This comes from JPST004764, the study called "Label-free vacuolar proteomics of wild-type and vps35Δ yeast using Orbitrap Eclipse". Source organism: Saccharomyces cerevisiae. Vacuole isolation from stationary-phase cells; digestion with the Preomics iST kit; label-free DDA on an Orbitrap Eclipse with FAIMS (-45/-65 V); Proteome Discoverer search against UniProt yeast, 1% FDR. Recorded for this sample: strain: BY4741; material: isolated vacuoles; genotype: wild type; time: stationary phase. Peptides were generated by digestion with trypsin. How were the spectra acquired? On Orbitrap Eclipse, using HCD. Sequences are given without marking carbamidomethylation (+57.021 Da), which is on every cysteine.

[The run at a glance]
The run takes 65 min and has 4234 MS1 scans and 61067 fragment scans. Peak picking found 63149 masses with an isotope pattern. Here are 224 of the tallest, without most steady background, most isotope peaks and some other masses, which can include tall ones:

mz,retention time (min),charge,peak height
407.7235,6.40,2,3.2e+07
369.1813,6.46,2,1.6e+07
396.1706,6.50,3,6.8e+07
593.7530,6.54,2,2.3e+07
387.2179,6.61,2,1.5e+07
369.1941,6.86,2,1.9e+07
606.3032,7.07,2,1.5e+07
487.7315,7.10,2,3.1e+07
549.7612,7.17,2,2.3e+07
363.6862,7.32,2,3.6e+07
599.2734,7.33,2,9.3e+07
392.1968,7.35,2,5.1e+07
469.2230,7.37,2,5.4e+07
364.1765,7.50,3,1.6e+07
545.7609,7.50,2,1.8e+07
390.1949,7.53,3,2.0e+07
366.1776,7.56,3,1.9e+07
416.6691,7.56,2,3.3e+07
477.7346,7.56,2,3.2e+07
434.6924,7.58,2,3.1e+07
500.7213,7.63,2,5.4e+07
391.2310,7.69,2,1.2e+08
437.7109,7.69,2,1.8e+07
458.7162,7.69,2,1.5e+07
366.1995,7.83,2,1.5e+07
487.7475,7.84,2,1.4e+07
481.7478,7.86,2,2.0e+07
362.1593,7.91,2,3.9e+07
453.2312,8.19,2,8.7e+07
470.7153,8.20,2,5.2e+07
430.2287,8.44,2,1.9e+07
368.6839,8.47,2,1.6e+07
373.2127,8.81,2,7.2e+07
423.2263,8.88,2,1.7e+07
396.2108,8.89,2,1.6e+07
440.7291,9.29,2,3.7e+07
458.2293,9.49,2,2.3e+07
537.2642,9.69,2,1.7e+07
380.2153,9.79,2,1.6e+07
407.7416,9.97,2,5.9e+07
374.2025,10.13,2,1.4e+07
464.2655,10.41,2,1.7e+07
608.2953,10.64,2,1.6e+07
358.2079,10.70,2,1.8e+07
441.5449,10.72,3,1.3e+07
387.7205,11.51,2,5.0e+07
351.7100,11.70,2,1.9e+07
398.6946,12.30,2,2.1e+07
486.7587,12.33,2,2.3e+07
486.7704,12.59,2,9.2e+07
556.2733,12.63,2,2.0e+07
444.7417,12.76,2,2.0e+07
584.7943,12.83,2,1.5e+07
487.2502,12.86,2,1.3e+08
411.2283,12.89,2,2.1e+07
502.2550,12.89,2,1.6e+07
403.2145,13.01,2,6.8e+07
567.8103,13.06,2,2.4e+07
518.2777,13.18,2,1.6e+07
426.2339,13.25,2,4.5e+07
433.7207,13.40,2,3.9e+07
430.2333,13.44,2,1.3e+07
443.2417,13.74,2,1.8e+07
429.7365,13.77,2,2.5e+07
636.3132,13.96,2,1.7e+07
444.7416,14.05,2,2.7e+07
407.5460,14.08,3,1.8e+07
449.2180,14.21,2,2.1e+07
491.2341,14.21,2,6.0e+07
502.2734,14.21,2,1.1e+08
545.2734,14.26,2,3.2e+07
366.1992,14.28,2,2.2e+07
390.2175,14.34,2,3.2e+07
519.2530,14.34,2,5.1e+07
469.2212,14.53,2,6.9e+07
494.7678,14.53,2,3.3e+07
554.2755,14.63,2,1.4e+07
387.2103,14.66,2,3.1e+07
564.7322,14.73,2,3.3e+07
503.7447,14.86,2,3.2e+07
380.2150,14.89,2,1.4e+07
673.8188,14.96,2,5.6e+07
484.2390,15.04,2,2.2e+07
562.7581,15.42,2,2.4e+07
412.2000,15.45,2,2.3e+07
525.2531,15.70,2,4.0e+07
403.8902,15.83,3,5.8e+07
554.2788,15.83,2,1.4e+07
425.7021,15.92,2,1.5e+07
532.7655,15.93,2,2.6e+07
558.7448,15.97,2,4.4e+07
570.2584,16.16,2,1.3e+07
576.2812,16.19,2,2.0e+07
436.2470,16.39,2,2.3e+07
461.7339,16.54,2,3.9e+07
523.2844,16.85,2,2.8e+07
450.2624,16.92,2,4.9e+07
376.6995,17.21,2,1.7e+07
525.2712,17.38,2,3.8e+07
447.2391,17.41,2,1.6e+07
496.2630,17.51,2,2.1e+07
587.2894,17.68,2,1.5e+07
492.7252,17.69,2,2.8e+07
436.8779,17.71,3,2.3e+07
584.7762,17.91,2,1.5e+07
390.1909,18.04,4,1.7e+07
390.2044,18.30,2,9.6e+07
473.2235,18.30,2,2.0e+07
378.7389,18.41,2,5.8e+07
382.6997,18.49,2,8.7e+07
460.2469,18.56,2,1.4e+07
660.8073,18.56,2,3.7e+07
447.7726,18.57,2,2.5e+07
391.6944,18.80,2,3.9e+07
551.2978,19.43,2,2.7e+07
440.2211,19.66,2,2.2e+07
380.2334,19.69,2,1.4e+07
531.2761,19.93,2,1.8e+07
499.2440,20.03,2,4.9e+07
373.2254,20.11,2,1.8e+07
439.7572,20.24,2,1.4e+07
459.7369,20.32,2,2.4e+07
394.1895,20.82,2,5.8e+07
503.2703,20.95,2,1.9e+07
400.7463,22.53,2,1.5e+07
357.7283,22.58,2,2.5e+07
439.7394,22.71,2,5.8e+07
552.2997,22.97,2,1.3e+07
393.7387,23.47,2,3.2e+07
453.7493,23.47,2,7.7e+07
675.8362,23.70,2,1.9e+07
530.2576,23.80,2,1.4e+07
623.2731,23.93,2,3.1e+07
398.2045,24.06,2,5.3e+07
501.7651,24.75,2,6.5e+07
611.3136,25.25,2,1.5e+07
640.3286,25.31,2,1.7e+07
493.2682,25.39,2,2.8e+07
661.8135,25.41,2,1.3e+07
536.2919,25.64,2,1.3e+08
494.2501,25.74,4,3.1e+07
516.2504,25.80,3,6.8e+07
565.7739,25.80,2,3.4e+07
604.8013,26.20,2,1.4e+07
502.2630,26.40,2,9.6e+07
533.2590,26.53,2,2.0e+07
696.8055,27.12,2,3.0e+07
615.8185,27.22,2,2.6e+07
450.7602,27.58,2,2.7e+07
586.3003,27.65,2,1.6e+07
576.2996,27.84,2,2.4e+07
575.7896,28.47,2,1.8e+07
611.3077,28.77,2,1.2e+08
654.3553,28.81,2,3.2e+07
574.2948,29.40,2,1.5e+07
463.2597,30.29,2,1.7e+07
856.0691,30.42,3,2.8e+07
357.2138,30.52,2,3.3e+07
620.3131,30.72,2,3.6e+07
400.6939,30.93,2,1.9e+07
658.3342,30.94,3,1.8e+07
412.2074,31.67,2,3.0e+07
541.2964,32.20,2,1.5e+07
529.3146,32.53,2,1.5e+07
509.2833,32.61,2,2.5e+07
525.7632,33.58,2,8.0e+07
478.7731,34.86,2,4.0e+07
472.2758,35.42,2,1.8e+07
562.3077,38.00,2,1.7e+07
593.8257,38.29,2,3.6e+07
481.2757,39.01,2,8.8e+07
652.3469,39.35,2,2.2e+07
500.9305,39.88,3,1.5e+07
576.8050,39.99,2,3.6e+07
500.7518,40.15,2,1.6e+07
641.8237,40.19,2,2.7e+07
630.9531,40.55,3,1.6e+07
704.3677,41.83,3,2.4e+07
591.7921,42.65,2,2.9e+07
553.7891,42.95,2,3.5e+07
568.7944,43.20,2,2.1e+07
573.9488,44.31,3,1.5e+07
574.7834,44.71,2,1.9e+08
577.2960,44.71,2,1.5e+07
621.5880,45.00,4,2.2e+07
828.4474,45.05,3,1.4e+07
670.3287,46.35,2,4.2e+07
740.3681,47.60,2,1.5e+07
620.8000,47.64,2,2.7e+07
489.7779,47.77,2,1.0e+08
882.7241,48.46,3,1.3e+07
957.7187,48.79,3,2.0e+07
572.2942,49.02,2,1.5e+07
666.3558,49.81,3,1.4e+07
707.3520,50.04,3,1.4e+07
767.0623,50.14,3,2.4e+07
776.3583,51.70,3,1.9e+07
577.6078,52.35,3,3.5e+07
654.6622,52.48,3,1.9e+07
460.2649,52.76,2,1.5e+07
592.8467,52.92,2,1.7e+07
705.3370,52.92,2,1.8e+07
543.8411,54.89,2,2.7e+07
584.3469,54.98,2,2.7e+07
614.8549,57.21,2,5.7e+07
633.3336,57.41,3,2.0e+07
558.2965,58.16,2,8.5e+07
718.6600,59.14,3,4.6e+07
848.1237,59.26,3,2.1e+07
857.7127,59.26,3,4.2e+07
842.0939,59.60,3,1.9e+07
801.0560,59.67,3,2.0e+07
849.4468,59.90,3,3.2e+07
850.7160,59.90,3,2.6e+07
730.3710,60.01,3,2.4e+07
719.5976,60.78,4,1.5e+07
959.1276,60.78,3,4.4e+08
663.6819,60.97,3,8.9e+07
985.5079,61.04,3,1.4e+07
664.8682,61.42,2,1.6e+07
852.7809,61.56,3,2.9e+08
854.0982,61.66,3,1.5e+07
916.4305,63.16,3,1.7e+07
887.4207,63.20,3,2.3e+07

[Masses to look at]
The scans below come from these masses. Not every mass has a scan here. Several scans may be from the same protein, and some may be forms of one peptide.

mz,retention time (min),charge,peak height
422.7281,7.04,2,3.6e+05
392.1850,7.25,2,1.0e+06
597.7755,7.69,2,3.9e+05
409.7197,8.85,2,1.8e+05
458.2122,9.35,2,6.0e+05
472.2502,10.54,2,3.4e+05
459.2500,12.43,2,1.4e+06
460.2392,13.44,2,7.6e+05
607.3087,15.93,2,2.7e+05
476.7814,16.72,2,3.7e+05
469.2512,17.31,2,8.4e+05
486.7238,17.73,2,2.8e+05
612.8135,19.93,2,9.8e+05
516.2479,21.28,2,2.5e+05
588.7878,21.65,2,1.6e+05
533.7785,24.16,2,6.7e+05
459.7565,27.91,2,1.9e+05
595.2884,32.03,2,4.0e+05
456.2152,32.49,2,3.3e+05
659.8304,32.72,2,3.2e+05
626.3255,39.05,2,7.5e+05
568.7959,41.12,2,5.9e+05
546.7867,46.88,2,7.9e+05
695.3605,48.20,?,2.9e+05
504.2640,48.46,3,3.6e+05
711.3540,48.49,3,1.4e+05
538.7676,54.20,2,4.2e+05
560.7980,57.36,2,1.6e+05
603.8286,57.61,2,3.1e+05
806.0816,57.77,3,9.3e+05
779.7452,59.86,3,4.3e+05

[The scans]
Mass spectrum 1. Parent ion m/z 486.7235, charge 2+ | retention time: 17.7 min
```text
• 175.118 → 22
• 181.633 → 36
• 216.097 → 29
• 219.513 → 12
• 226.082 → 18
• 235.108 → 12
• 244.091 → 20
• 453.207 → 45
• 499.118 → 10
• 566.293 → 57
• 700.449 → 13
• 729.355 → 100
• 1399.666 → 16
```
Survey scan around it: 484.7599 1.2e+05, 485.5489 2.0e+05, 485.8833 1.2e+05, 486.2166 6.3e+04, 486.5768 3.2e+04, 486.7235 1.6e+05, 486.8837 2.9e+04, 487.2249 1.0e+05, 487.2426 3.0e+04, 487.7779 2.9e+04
Explained peaks: 175.118 [y_1], 453.207 [y_3], 566.293 [y_4], 729.355 [y_5], 244.091 [b_2], 226.082 [b_2-H2O], 216.097 [a_2]
Assignment: NEYIYDR
Certainty: 98%
Runners-up: none found

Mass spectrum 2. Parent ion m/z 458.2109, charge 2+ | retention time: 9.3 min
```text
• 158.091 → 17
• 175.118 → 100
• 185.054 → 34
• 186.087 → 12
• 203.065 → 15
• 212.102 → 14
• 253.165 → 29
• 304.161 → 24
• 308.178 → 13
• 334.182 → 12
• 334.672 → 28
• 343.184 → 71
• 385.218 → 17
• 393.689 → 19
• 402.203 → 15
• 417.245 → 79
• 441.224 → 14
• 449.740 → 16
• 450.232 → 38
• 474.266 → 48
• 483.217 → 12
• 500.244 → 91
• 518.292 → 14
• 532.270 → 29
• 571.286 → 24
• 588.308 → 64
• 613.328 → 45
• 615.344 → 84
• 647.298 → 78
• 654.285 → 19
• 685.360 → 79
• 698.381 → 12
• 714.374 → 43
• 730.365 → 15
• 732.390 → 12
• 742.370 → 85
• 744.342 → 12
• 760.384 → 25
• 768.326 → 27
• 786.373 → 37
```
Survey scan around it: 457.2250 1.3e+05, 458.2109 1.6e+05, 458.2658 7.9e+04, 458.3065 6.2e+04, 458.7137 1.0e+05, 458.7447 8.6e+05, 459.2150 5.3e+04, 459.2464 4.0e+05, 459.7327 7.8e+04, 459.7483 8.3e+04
Explained peaks: 175.118 [y_1], 304.161 [y_2], 417.245 [y_3], 474.266 [y_4], 588.308 [y_5], 685.360 [y_6], 343.184 [y_6++], 158.091 [y_1-NH3], 571.286 [y_5-NH3], 334.182 [y_6-H2O++], 334.672 [y_6-NH3++], 203.065 [a_2]
Assignment: DDPNGIER
Certainty: 99%
Runners-up: none found

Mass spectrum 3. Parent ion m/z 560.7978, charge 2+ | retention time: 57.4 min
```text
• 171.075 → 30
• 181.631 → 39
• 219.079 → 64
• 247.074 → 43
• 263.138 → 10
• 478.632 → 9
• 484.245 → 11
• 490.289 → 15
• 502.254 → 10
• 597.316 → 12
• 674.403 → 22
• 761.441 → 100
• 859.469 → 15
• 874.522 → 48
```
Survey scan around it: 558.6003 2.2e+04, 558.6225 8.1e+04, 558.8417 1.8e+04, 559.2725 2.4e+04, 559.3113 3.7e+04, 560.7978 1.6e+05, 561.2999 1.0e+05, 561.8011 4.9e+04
Explained peaks: 490.289 [y_4], 674.403 [y_6], 761.441 [y_7], 874.522 [y_8], 247.074 [b_2], 219.079 [a_2]
Assignment: DMISALTELK
Certainty: 90%
Runners-up: none found

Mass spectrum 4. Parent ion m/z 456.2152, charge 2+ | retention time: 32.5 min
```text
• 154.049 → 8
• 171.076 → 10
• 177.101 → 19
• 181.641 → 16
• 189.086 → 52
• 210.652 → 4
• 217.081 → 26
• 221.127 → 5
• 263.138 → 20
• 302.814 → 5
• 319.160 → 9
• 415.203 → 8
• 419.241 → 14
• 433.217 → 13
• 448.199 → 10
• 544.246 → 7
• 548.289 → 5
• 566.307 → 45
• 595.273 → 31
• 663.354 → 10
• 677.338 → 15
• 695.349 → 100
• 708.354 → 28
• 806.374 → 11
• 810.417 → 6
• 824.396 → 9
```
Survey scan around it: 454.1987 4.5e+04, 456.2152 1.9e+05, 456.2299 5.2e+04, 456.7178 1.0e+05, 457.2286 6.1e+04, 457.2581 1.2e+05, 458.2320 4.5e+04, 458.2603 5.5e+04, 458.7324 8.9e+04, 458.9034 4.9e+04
Explained peaks: 263.138 [y_2], 419.241 [y_3], 566.307 [y_4], 695.349 [y_5], 824.396 [y_6], 217.081 [b_2], 677.338 [y_5-H2O], 806.374 [y_6-H2O], 189.086 [a_2], 433.217 [internal-EFR]
Assignment: SEEFRPF
Certainty: 99%
Runners-up: none found

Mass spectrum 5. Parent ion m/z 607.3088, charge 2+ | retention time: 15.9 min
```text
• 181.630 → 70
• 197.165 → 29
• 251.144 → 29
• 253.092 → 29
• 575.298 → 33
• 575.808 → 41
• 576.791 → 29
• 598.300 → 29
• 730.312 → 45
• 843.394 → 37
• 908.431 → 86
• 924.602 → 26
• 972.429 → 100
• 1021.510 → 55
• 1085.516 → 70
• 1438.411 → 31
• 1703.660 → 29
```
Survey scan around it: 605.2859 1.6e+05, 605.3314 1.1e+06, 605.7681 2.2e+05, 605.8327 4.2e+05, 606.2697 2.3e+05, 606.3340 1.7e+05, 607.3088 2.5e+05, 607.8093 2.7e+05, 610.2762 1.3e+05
Explained peaks: 730.312 [y_6], 843.394 [y_7], 972.429 [y_8], 1085.516 [y_9], 908.431 [y_8-CH4SO], 598.300 [precursor-H2O++]
Assignment: KIELYM[+15.9949]DSAK
Certainty: 90%
Runners-up: none found

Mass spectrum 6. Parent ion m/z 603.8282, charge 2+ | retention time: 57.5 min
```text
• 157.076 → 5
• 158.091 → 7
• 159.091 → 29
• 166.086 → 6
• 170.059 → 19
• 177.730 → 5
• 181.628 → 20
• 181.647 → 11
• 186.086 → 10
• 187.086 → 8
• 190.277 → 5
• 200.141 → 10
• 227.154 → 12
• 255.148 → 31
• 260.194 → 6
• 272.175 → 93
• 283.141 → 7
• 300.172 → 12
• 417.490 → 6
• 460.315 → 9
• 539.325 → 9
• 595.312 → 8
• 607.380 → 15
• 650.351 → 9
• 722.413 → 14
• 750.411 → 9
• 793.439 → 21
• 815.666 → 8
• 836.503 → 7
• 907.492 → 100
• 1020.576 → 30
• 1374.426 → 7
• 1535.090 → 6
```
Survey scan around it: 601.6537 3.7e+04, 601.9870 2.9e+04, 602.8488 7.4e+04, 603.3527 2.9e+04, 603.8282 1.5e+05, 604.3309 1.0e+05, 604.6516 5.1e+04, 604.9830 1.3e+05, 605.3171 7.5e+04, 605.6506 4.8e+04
Explained peaks: 260.194 [y_2], 460.315 [y_4], 607.380 [y_5], 722.413 [y_6], 793.439 [y_7], 907.492 [y_8], 1020.576 [y_9], 300.172 [b_2], 272.175 [a_2], 595.312 [precursor-NH3++], 158.091 [internal-NA-CO], 186.086 [internal-NA], 159.091 [imm. W]
Assignment: WINADFSLLK
Certainty: 99%
Runners-up: none found

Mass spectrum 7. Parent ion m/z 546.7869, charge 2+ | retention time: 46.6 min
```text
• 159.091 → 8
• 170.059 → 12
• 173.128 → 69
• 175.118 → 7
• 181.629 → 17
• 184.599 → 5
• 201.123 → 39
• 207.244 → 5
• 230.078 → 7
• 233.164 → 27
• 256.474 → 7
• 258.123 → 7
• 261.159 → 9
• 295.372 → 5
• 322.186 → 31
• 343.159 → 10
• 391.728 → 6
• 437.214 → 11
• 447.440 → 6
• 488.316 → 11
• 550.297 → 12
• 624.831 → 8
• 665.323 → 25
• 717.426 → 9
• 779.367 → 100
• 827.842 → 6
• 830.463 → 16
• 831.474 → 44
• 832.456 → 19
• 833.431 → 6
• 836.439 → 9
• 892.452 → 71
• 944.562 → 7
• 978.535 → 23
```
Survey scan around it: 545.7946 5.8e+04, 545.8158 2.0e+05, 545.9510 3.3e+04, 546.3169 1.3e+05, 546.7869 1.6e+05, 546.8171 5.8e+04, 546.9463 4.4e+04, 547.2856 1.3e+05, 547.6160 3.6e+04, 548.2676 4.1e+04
Explained peaks: 175.118 [y_1], 322.186 [y_2], 437.214 [y_3], 550.297 [y_4], 665.323 [y_5], 779.367 [y_6], 892.452 [y_7], 201.123 [b_2], 173.128 [a_2], 230.078 [internal-ND], 343.159 [internal-IND]
Assignment: SLINDIDFR
Certainty: 99%
Runners-up: none found

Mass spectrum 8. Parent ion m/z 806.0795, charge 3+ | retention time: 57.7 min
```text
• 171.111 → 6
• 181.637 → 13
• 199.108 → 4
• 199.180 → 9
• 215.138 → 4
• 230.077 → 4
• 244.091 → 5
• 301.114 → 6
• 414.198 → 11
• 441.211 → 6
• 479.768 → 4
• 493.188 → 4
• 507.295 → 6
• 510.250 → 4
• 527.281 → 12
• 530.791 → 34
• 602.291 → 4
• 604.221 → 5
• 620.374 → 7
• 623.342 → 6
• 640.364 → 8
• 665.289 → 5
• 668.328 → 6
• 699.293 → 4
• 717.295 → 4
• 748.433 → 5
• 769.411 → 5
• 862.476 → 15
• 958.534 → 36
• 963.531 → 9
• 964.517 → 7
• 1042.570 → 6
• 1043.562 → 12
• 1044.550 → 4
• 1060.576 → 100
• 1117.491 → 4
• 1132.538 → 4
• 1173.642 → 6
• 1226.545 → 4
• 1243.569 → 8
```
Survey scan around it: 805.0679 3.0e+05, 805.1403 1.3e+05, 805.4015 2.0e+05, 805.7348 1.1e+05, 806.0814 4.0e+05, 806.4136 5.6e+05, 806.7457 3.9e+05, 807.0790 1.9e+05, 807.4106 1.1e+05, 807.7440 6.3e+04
Explained peaks: 507.295 [y_4], 620.374 [y_5], 748.433 [y_6], 862.476 [y_7], 963.531 [y_8], 1060.576 [y_9], 530.791 [y_9++], 527.281 [b_5], 640.364 [b_6], 769.411 [b_7], 1243.569 [b_12], 1042.570 [y_9-H2O], 510.250 [b_5-NH3], 623.342 [b_6-NH3], 1226.545 [b_12-NH3], 199.180 [a_2], 171.111 [internal-PT-CO], 199.108 [internal-PT], 230.077 [internal-ND], 244.091 [internal-DQ], 301.114 [internal-NDA], 414.198 [internal-LNDA], 441.211 [internal-PTNQ]
Assignment: LLNDAIESGSDQLPTNQLNFVK
Certainty: 90%
Runners-up: none found

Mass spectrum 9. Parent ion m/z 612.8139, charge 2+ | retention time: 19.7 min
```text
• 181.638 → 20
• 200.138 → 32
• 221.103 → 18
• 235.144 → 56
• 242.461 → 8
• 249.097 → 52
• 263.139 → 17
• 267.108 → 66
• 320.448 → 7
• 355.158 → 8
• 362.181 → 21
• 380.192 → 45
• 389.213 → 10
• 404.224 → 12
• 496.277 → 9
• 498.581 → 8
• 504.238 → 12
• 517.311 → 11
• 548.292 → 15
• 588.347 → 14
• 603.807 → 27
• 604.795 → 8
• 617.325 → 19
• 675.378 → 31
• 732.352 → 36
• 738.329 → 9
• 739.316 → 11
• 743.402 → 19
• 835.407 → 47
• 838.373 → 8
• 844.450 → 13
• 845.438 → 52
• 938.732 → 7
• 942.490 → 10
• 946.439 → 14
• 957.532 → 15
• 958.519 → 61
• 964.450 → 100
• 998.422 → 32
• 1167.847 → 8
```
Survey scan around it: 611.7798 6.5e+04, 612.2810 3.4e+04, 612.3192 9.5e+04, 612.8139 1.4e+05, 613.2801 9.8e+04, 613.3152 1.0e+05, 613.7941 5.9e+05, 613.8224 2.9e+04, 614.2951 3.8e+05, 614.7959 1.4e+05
Explained peaks: 389.213 [y_3], 504.238 [y_4], 617.325 [y_5], 732.352 [y_6], 845.438 [y_7], 958.519 [y_8], 548.292 [y_9++], 267.108 [b_2], 380.192 [b_3], 249.097 [b_2-H2O], 362.181 [b_3-H2O], 603.807 [precursor-H2O++]
Assignment: EHLIDIDNQK
Certainty: 99%
Runners-up: none found

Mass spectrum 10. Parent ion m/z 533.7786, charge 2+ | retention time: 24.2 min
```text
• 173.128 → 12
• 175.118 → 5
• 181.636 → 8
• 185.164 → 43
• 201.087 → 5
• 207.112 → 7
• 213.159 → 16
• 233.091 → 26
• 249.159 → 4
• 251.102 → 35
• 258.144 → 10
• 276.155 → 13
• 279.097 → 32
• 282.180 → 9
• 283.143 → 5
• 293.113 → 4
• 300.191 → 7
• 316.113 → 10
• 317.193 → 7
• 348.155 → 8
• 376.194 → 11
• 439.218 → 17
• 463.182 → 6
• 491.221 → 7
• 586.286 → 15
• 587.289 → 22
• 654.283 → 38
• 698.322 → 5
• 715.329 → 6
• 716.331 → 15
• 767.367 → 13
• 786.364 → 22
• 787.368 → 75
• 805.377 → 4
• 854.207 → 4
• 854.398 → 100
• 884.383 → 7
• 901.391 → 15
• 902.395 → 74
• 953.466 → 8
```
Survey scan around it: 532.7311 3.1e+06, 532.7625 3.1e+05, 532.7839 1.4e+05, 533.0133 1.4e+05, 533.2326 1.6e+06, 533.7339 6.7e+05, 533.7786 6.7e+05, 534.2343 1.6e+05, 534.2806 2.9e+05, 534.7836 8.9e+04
Explained peaks: 175.118 [y_1], 376.194 [y_3], 491.221 [y_4], 654.283 [y_5], 767.367 [y_6], 854.398 [y_7], 953.466 [y_8], 213.159 [b_2], 300.191 [b_3], 282.180 [b_3-H2O], 185.164 [a_2]
Assignment: LVSIYDSNR
Certainty: 99%
Runners-up: none found
Likely co-fragmented peptide: YDAEFYEK [z=2] - 276.155 [y_2], 279.097 [b_2], 439.218 [y_3], 586.286 [y_4], 715.329 [y_5], 786.364 [y_6], 901.391 [y_7]

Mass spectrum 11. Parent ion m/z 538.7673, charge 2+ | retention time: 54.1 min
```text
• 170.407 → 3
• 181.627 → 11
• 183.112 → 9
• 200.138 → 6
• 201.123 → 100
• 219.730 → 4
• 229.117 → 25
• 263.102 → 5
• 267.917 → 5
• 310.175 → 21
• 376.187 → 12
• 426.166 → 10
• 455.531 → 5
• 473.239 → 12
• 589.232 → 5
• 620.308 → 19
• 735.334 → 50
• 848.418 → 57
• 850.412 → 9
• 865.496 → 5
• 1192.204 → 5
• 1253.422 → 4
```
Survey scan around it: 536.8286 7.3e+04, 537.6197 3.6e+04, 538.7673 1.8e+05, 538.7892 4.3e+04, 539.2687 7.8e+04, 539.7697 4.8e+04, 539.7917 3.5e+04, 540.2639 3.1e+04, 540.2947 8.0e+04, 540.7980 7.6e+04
Explained peaks: 310.175 [y_2], 473.239 [y_3], 620.308 [y_4], 735.334 [y_5], 848.418 [y_6], 229.117 [b_2], 201.123 [a_2], 263.102 [internal-DF], 376.187 [internal-IDF], 426.166 [internal-DFY], 589.232 [internal-DFYY]
Assignment: DLIDFYYK
Certainty: 99%
Runners-up: none found

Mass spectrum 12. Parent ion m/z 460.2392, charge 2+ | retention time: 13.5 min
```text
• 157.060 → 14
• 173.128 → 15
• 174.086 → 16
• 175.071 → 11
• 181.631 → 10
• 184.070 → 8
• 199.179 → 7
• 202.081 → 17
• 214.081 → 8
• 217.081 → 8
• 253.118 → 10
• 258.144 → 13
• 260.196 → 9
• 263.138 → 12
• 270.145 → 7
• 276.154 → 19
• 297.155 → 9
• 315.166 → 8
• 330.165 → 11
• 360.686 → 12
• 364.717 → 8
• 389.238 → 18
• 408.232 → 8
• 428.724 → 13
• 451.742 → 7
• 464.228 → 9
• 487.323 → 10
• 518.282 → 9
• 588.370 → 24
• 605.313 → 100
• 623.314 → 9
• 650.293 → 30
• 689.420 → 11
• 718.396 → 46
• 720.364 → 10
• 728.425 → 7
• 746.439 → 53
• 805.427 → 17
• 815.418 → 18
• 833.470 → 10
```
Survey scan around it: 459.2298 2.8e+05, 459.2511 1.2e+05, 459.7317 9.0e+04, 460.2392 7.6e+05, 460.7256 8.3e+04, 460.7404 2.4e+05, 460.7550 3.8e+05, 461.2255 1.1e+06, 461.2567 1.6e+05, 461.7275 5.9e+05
Explained peaks: 276.154 [y_2], 389.238 [y_3], 518.282 [y_4], 605.313 [y_5], 718.396 [y_6], 805.427 [y_7], 202.081 [b_2], 315.166 [b_3], 258.144 [y_2-H2O], 184.070 [b_2-H2O], 297.155 [b_3-H2O], 174.086 [a_2], 217.081 [internal-SE], 330.165 [internal-ISE]
Assignment: NSISEIEK
Certainty: 99%
Runners-up: none found

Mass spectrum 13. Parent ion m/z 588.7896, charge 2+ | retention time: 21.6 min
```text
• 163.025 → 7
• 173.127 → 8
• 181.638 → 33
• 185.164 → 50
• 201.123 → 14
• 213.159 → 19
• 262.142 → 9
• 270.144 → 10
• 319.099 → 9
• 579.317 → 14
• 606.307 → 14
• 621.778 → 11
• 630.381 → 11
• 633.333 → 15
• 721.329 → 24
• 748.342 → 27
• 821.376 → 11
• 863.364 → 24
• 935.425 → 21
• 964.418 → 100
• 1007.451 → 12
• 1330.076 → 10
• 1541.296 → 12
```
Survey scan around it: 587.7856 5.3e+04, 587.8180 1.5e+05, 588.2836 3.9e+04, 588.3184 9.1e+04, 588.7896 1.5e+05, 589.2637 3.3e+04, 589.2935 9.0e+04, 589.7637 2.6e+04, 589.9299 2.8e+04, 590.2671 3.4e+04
Explained peaks: 748.342 [y_6], 863.364 [y_7], 964.418 [y_8], 213.159 [b_2], 185.164 [a_2]
Assignment: VITDDELESR
Certainty: 90%
Runners-up: none found

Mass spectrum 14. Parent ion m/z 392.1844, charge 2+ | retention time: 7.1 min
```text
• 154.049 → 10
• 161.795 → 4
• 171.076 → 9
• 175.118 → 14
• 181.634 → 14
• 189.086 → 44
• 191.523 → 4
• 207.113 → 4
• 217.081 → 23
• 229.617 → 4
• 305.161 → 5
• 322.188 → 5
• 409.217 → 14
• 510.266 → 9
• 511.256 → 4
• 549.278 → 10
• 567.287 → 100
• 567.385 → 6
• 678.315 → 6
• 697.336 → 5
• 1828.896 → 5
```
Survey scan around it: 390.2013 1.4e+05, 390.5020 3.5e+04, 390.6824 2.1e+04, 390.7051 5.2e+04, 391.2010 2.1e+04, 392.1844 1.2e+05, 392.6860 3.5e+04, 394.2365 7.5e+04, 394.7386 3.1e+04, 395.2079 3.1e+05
Explained peaks: 175.118 [y_1], 322.188 [y_2], 409.217 [y_3], 510.266 [y_4], 567.287 [y_5], 217.081 [b_2], 305.161 [y_2-NH3], 549.278 [y_5-H2O], 678.315 [y_6-H2O], 189.086 [a_2]
Assignment: SEGTSFR
Certainty: 99%
Runners-up: none found

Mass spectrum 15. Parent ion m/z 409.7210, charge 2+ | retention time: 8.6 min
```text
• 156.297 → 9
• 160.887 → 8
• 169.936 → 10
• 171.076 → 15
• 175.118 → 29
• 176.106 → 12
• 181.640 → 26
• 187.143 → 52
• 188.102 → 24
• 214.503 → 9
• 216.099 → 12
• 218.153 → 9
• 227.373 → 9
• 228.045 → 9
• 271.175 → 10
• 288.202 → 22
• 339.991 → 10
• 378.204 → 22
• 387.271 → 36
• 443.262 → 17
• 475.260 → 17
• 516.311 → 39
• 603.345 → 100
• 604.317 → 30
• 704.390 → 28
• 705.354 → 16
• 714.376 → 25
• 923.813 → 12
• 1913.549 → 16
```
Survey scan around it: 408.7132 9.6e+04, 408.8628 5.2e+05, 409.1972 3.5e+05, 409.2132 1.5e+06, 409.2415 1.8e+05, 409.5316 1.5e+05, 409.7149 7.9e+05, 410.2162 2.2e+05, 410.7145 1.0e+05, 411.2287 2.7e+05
Explained peaks: 175.118 [y_1], 288.202 [y_2], 387.271 [y_3], 516.311 [y_4], 603.345 [y_5], 704.390 [y_6], 216.099 [b_2], 271.175 [y_2-NH3], 188.102 [a_2]
Assignment: NTSEVLR
Certainty: 99%
Runners-up: none found

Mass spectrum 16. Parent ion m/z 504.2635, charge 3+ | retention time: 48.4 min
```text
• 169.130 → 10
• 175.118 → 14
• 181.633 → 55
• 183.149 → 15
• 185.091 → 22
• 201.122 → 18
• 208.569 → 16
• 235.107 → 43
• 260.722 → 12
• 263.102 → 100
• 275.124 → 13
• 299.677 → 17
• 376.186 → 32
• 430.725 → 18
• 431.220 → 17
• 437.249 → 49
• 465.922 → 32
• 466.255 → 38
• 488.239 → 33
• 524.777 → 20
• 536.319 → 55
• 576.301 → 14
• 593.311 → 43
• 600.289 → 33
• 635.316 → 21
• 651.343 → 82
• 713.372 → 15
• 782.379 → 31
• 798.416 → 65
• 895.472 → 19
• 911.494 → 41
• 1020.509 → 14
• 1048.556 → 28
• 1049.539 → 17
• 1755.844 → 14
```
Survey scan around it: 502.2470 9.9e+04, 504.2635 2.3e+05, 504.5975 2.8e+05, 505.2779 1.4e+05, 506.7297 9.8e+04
Explained peaks: 175.118 [y_1], 437.249 [y_3], 536.319 [y_4], 651.343 [y_5], 798.416 [y_6], 911.494 [y_7], 1048.556 [y_8], 524.777 [y_8++], 593.311 [y_9++], 465.922 [y_11+++], 600.289 [b_5], 713.372 [b_6], 430.725 [b_7++], 488.239 [b_8++], 185.091 [a_2], 235.107 [internal-FD-CO], 263.102 [internal-FD], 275.124 [internal-HH], 376.186 [internal-LFD], 466.255 [y_11+++ M+1]
Assignment: DPIHHLFDVYVR
Certainty: 99%
Runners-up: none found

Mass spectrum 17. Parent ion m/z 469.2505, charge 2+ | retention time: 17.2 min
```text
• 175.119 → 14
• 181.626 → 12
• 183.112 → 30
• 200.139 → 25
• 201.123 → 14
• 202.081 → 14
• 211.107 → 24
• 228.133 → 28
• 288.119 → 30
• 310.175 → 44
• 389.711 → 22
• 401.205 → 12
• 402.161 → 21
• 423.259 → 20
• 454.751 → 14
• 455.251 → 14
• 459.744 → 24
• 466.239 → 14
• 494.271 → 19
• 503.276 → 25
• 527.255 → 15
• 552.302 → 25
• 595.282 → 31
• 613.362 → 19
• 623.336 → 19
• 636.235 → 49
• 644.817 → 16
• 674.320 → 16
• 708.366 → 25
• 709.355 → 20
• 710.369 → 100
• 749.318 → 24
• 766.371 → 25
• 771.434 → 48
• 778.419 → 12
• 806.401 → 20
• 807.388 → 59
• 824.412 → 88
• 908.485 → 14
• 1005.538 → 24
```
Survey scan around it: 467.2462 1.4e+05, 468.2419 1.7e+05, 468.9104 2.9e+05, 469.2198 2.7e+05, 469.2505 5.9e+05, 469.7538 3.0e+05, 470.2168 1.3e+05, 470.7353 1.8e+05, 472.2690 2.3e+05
Explained peaks: 310.175 [y_2], 423.259 [y_3], 552.302 [y_4], 623.336 [y_5], 710.369 [y_6], 824.412 [y_7], 228.133 [b_2], 806.401 [y_7-H2O], 807.388 [y_7-NH3], 211.107 [b_2-NH3], 200.139 [a_2], 202.081 [internal-NS], 288.119 [internal-SAE], 402.161 [internal-NSAE]
Assignment: LNSAEIYK
Certainty: 99%
Runners-up: none found
Likely co-fragmented peptide: VNGEPHGTPEIVR [z=3] - 175.119 [y_1], 613.362 [y_5], 771.434 [y_7], 908.485 [y_8], 1005.538 [y_9]

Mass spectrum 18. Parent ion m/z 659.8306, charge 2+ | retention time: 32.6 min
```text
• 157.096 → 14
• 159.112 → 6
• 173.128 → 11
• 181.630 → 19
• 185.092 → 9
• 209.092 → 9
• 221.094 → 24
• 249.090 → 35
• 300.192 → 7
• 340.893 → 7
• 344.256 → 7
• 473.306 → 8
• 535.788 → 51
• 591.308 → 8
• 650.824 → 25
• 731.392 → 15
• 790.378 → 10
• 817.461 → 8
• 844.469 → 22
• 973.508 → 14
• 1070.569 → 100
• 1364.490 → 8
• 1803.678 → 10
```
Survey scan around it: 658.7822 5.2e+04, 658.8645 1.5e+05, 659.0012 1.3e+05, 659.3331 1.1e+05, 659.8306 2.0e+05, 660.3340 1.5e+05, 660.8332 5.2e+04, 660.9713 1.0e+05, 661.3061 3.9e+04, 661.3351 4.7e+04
Explained peaks: 473.306 [y_4], 731.392 [y_6], 844.469 [y_7], 973.508 [y_8], 1070.569 [y_9], 535.788 [y_9++], 249.090 [b_2], 185.092 [b_2-CH4SO], 221.094 [a_2], 650.824 [precursor-H2O++]
Assignment: M[+15.9949]TPELEEVNLK
Certainty: 99%
Runners-up: none found

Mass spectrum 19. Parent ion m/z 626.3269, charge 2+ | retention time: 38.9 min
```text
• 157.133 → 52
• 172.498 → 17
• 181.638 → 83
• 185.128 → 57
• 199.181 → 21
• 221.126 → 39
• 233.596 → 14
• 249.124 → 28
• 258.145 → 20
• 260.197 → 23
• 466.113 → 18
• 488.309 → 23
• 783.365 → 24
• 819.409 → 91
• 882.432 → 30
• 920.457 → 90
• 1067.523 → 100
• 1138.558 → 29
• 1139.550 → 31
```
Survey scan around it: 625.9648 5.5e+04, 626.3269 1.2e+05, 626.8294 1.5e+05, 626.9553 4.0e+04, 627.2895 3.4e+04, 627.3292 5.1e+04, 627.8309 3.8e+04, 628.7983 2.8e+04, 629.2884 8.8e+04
Explained peaks: 260.197 [y_2], 488.309 [y_4], 819.409 [y_7], 920.457 [y_8], 1067.523 [y_9], 1138.558 [y_10], 185.128 [b_2], 157.133 [a_2], 221.126 [internal-FT-CO], 249.124 [internal-FT]
Assignment: LAFTSEDVEIK
Certainty: 99%
Runners-up: none found

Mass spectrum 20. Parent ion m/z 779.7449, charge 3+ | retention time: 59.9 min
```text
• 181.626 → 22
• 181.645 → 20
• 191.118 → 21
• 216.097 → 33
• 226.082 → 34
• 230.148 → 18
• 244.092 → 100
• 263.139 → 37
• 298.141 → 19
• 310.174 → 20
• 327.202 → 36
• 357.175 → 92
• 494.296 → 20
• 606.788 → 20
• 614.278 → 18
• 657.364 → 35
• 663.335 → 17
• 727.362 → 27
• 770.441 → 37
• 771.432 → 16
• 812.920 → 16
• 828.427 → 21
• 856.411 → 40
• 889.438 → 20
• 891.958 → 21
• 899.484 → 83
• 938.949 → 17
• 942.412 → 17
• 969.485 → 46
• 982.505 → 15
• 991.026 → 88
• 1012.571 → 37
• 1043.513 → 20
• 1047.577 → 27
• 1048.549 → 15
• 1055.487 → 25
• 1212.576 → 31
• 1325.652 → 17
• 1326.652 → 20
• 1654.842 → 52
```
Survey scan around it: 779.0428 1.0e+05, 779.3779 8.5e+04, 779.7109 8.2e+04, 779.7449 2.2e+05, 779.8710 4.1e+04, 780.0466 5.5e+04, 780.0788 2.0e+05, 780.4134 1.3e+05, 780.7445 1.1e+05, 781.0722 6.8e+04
Explained peaks: 310.174 [y_2], 494.296 [y_4], 657.364 [y_5], 770.441 [y_6], 899.484 [y_7], 1012.571 [y_8], 1654.842 [y_14], 991.026 [y_17++], 1047.577 [y_18++], 244.092 [b_2], 357.175 [b_3], 1212.576 [b_11], 606.788 [b_11++], 1325.652 [b_12], 663.335 [b_12++], 982.505 [y_17-NH3++], 226.082 [b_2-H2O], 216.097 [a_2], 230.148 [internal-TK], 327.202 [internal-PTK], 1326.652 [b_12 M+1]
Assignment: NELPTKPSTDELLELYALYK
Certainty: 99%
Runners-up: none found

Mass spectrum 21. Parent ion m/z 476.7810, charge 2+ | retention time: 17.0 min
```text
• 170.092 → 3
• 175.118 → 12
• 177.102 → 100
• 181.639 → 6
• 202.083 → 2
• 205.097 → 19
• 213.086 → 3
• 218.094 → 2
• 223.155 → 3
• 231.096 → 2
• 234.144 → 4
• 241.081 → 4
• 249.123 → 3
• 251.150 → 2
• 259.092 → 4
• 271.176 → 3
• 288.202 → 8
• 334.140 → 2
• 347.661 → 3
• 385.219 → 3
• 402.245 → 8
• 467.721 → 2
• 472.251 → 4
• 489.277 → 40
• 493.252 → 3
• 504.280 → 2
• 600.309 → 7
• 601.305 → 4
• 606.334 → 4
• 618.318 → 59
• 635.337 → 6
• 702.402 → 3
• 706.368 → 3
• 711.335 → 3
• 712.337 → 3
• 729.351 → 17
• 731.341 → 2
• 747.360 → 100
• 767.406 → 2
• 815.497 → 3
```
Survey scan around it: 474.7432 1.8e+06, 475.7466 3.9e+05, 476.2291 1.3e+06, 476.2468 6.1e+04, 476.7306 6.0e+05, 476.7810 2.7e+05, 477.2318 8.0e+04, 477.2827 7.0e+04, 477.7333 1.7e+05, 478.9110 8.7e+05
Explained peaks: 234.144 [y_2], 815.497 [y_7], 251.150 [b_2], 493.252 [b_4], 606.334 [b_5], 223.155 [a_2]
Assignment: HLQNLLSK
Certainty: 90%
Runners-up: none found
Likely co-fragmented peptide: GFEESNLR [z=2] - 175.118 [y_1], 205.097 [b_2], 288.202 [y_2], 334.140 [b_3], 402.245 [y_3], 489.277 [y_4], 618.318 [y_5], 747.360 [y_6]

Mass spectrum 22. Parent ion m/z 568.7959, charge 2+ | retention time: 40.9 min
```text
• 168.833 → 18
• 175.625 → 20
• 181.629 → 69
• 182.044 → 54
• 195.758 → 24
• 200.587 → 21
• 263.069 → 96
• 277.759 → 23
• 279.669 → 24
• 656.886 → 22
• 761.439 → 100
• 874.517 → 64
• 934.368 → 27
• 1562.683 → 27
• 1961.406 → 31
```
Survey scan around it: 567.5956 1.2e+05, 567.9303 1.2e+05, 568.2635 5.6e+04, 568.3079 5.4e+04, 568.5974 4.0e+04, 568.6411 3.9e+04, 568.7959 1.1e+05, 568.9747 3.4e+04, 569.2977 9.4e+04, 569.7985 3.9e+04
Relative to scan 3, the neutral mass is about 16.00 Da heavier. Shared peaks include scan 3's y_7 and y_8. Shifted by that mass: scan 3's b_2 to 263.069.
Explained peaks: 761.439 [y_7], 874.517 [y_8], 263.069 [b_2]
Assignment: DM[+15.9949]ISALTELK
Certainty: 60%
Runners-up: none found

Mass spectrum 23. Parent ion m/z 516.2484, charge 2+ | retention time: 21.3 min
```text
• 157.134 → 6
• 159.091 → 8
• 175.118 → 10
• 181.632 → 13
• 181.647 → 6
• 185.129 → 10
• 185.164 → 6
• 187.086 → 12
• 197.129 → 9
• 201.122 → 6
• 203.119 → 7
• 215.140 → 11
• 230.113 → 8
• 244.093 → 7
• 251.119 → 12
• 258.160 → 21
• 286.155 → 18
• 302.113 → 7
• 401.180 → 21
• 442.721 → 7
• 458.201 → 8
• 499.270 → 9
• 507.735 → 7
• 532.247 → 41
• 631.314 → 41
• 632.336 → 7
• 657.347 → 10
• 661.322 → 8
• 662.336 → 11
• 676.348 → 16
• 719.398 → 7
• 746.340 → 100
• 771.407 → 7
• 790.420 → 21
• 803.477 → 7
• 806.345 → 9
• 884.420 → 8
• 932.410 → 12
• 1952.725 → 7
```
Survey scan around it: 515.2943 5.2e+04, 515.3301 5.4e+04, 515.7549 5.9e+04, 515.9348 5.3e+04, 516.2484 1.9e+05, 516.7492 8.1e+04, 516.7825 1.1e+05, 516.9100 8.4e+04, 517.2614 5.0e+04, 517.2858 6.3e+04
Explained peaks: 175.118 [y_1], 532.247 [y_5], 631.314 [y_6], 746.340 [y_7], 932.410 [y_8], 286.155 [b_2], 401.180 [b_3], 458.201 [y_4-NH3], 258.160 [a_2], 507.735 [precursor-NH3++], 244.093 [internal-QD], 302.113 [internal-WD], 159.091 [imm. W]
Assignment: VWDVGGQDR
Certainty: 99%
Runners-up: none found

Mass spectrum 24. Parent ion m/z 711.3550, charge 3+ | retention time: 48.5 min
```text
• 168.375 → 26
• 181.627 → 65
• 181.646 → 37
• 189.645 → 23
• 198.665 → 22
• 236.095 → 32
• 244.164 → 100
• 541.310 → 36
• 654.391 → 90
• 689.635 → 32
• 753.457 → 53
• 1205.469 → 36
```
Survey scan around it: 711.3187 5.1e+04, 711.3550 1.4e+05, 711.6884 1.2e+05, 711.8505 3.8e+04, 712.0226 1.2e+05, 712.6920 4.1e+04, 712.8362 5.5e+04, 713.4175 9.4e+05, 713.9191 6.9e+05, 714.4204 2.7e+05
Explained peaks: 244.164 [y_2], 541.310 [b_5], 654.391 [b_6], 753.457 [b_7]
Assignment: RLDGVIVM[+15.9949]SGDM[+15.9949]EPWGIPK
Certainty: 60%
Runners-up: none found

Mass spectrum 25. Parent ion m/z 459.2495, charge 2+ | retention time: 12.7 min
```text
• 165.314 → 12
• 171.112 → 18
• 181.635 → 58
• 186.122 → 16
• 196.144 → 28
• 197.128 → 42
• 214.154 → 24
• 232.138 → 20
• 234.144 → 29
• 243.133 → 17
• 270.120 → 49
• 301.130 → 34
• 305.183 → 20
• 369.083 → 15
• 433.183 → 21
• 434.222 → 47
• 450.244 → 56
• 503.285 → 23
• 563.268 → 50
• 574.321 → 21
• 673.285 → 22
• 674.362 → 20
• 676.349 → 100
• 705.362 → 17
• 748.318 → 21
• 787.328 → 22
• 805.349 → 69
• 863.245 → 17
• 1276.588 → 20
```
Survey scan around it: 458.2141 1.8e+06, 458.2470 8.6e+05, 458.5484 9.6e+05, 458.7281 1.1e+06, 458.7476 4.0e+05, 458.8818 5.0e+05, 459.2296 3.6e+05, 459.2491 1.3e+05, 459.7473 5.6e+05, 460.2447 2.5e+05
Explained peaks: 234.144 [y_2], 305.183 [y_3], 434.222 [y_4], 563.268 [y_5], 676.349 [y_6], 214.154 [a_2], 450.244 [precursor-H2O++]
Assignment: QILEEASK
Certainty: 99%
Runners-up: none found

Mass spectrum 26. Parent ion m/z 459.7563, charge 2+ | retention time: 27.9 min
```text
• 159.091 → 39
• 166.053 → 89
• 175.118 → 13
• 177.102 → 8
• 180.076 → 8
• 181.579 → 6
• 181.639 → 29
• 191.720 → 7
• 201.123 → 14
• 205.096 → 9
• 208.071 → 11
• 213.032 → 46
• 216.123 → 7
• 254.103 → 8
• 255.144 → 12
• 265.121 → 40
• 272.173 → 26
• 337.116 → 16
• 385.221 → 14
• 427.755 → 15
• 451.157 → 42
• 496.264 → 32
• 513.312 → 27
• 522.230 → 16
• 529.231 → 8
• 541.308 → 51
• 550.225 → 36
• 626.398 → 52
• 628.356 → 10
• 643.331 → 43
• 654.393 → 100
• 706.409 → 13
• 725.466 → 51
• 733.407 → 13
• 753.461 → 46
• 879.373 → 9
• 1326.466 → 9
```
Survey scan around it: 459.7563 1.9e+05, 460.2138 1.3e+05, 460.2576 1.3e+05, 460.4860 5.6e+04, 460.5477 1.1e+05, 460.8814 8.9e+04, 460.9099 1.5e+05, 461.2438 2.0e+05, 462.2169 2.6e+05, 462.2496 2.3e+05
Explained peaks: 166.053 [y_1], 265.121 [y_2], 385.221 [b_3], 541.308 [b_5], 654.393 [b_6], 753.461 [b_7], 201.123 [y_2-CH4SO], 513.312 [a_5], 626.398 [a_6], 725.466 [a_7], 427.755 [precursor-CH4SO++]
Assignment: RLDGVIVM[+15.9949]
Certainty: 98%
Runners-up: none found

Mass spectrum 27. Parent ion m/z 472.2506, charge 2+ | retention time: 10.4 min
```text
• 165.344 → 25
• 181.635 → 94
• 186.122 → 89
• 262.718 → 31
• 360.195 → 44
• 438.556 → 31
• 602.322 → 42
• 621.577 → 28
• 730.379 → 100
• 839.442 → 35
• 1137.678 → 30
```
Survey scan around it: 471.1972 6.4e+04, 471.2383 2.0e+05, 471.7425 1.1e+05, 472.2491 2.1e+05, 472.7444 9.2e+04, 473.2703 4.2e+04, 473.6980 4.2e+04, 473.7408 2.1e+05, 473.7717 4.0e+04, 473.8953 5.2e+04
Explained peaks: 360.195 [y_3], 602.322 [y_5], 730.379 [y_6], 186.122 [a_2]
Assignment: NVQEIANR
Certainty: 85%
Runners-up: none found

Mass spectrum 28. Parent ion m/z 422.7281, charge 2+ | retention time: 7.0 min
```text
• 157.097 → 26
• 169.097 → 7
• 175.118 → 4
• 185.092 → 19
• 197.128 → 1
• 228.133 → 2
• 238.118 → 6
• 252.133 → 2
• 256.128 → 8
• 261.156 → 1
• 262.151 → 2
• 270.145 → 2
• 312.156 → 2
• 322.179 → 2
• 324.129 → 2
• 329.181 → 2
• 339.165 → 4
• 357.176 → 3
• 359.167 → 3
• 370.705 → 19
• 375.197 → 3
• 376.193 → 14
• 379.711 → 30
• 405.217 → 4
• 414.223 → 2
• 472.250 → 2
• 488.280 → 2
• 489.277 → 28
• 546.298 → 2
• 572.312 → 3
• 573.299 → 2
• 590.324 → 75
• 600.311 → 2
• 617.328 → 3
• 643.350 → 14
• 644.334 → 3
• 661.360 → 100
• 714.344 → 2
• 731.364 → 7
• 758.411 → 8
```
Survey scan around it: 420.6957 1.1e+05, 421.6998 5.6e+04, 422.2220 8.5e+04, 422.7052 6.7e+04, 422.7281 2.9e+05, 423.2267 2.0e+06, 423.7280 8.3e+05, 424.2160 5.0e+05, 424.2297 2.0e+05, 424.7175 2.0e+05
Explained peaks: 261.156 [y_2], 375.197 [y_3], 488.280 [y_4], 617.328 [y_5], 731.364 [y_6], 228.133 [b_2], 357.176 [b_3], 714.344 [y_6-NH3], 339.165 [b_3-H2O], 329.181 [a_3]
Assignment: INELNNK
Certainty: 90%
Runners-up: none found

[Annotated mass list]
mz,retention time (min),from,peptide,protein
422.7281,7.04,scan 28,INELNNK,VAM6 (or a close relative)
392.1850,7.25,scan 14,SEGTSFR,RPS27A (or a close relative)
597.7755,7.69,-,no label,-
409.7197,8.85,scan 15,NTSEVLR,PRX1
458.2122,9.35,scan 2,DDPNGIER,LHS1
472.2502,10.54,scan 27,NVQEIANR,LHS1
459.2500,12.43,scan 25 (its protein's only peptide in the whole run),QILEEASK,KIN2 (rests on one peptide)
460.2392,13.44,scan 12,NSISEIEK,LHS1
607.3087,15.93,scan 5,KIELYM[+15.9949]DSAK,LHS1
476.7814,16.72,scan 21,HLQNLLSK,VAM6
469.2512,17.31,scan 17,LNSAEIYK,VAM6
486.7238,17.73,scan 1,NEYIYDR,YNL194C
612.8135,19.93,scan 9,EHLIDIDNQK,MYO2
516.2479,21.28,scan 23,VWDVGGQDR,ARF1 (or a close relative)
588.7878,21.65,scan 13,VITDDELESR,SSP120
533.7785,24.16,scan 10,LVSIYDSNR,VAM6
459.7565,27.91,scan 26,RLDGVIVM[+15.9949],PBR1
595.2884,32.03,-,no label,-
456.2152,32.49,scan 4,SEEFRPF,RER1
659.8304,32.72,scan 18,M[+15.9949]TPELEEVNLK,PBR1
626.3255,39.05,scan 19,LAFTSEDVEIK,LHS1
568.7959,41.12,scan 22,DM[+15.9949]ISALTELK (uncertain),"VAM6, if the peptide is right"
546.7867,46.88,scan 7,SLINDIDFR,LHS1
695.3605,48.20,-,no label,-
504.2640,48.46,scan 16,DPIHHLFDVYVR,YDR341C
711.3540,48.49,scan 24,RLDGVIVM[+15.9949]SGDM[+15.9949]EPWGIPK (uncertain),"PBR1, if the peptide is right"
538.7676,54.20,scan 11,DLIDFYYK,VAM6
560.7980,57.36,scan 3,DMISALTELK,VAM6
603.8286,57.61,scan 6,WINADFSLLK,YDR341C
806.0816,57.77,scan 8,LLNDAIESGSDQLPTNQLNFVK,VAM6
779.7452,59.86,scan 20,NELPTKPSTDELLELYALYK,ACB1

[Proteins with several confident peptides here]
- Scans 2, 5, 7, 12, 19 and 27: 6 peptides of Heat shock protein 70 homolog LHS1 (LHS1, P36016). These scans cover residues 70-77, 150-157, 335-343, 566-576, 674-683 and 759-766 of its 881 residues.
- Scans 3, 8, 10, 11, 17, 21 and 28: 7 peptides of Vacuolar morphogenesis protein 6 (VAM6, Q07468). These scans cover residues 205-214, 555-562, 646-653, 814-835, 891-899, 915-922 and 1043-1049 of its 1049 residues. 1 of the peptides could also come from a close relative. Scan 22 may belong here too.
- Scans 6 and 16: 2 peptides of Arginine--tRNA ligase, cytoplasmic (YDR341C, Q05506). These scans cover residues 215-226 and 511-520 of its 607 residues.
- Scans 18 and 26: 2 peptides of Uncharacterized oxidoreductase YNL181W (PBR1, P53878). These scans cover residues 136-143 and 327-337 of its 407 residues. Scan 24 may belong here too.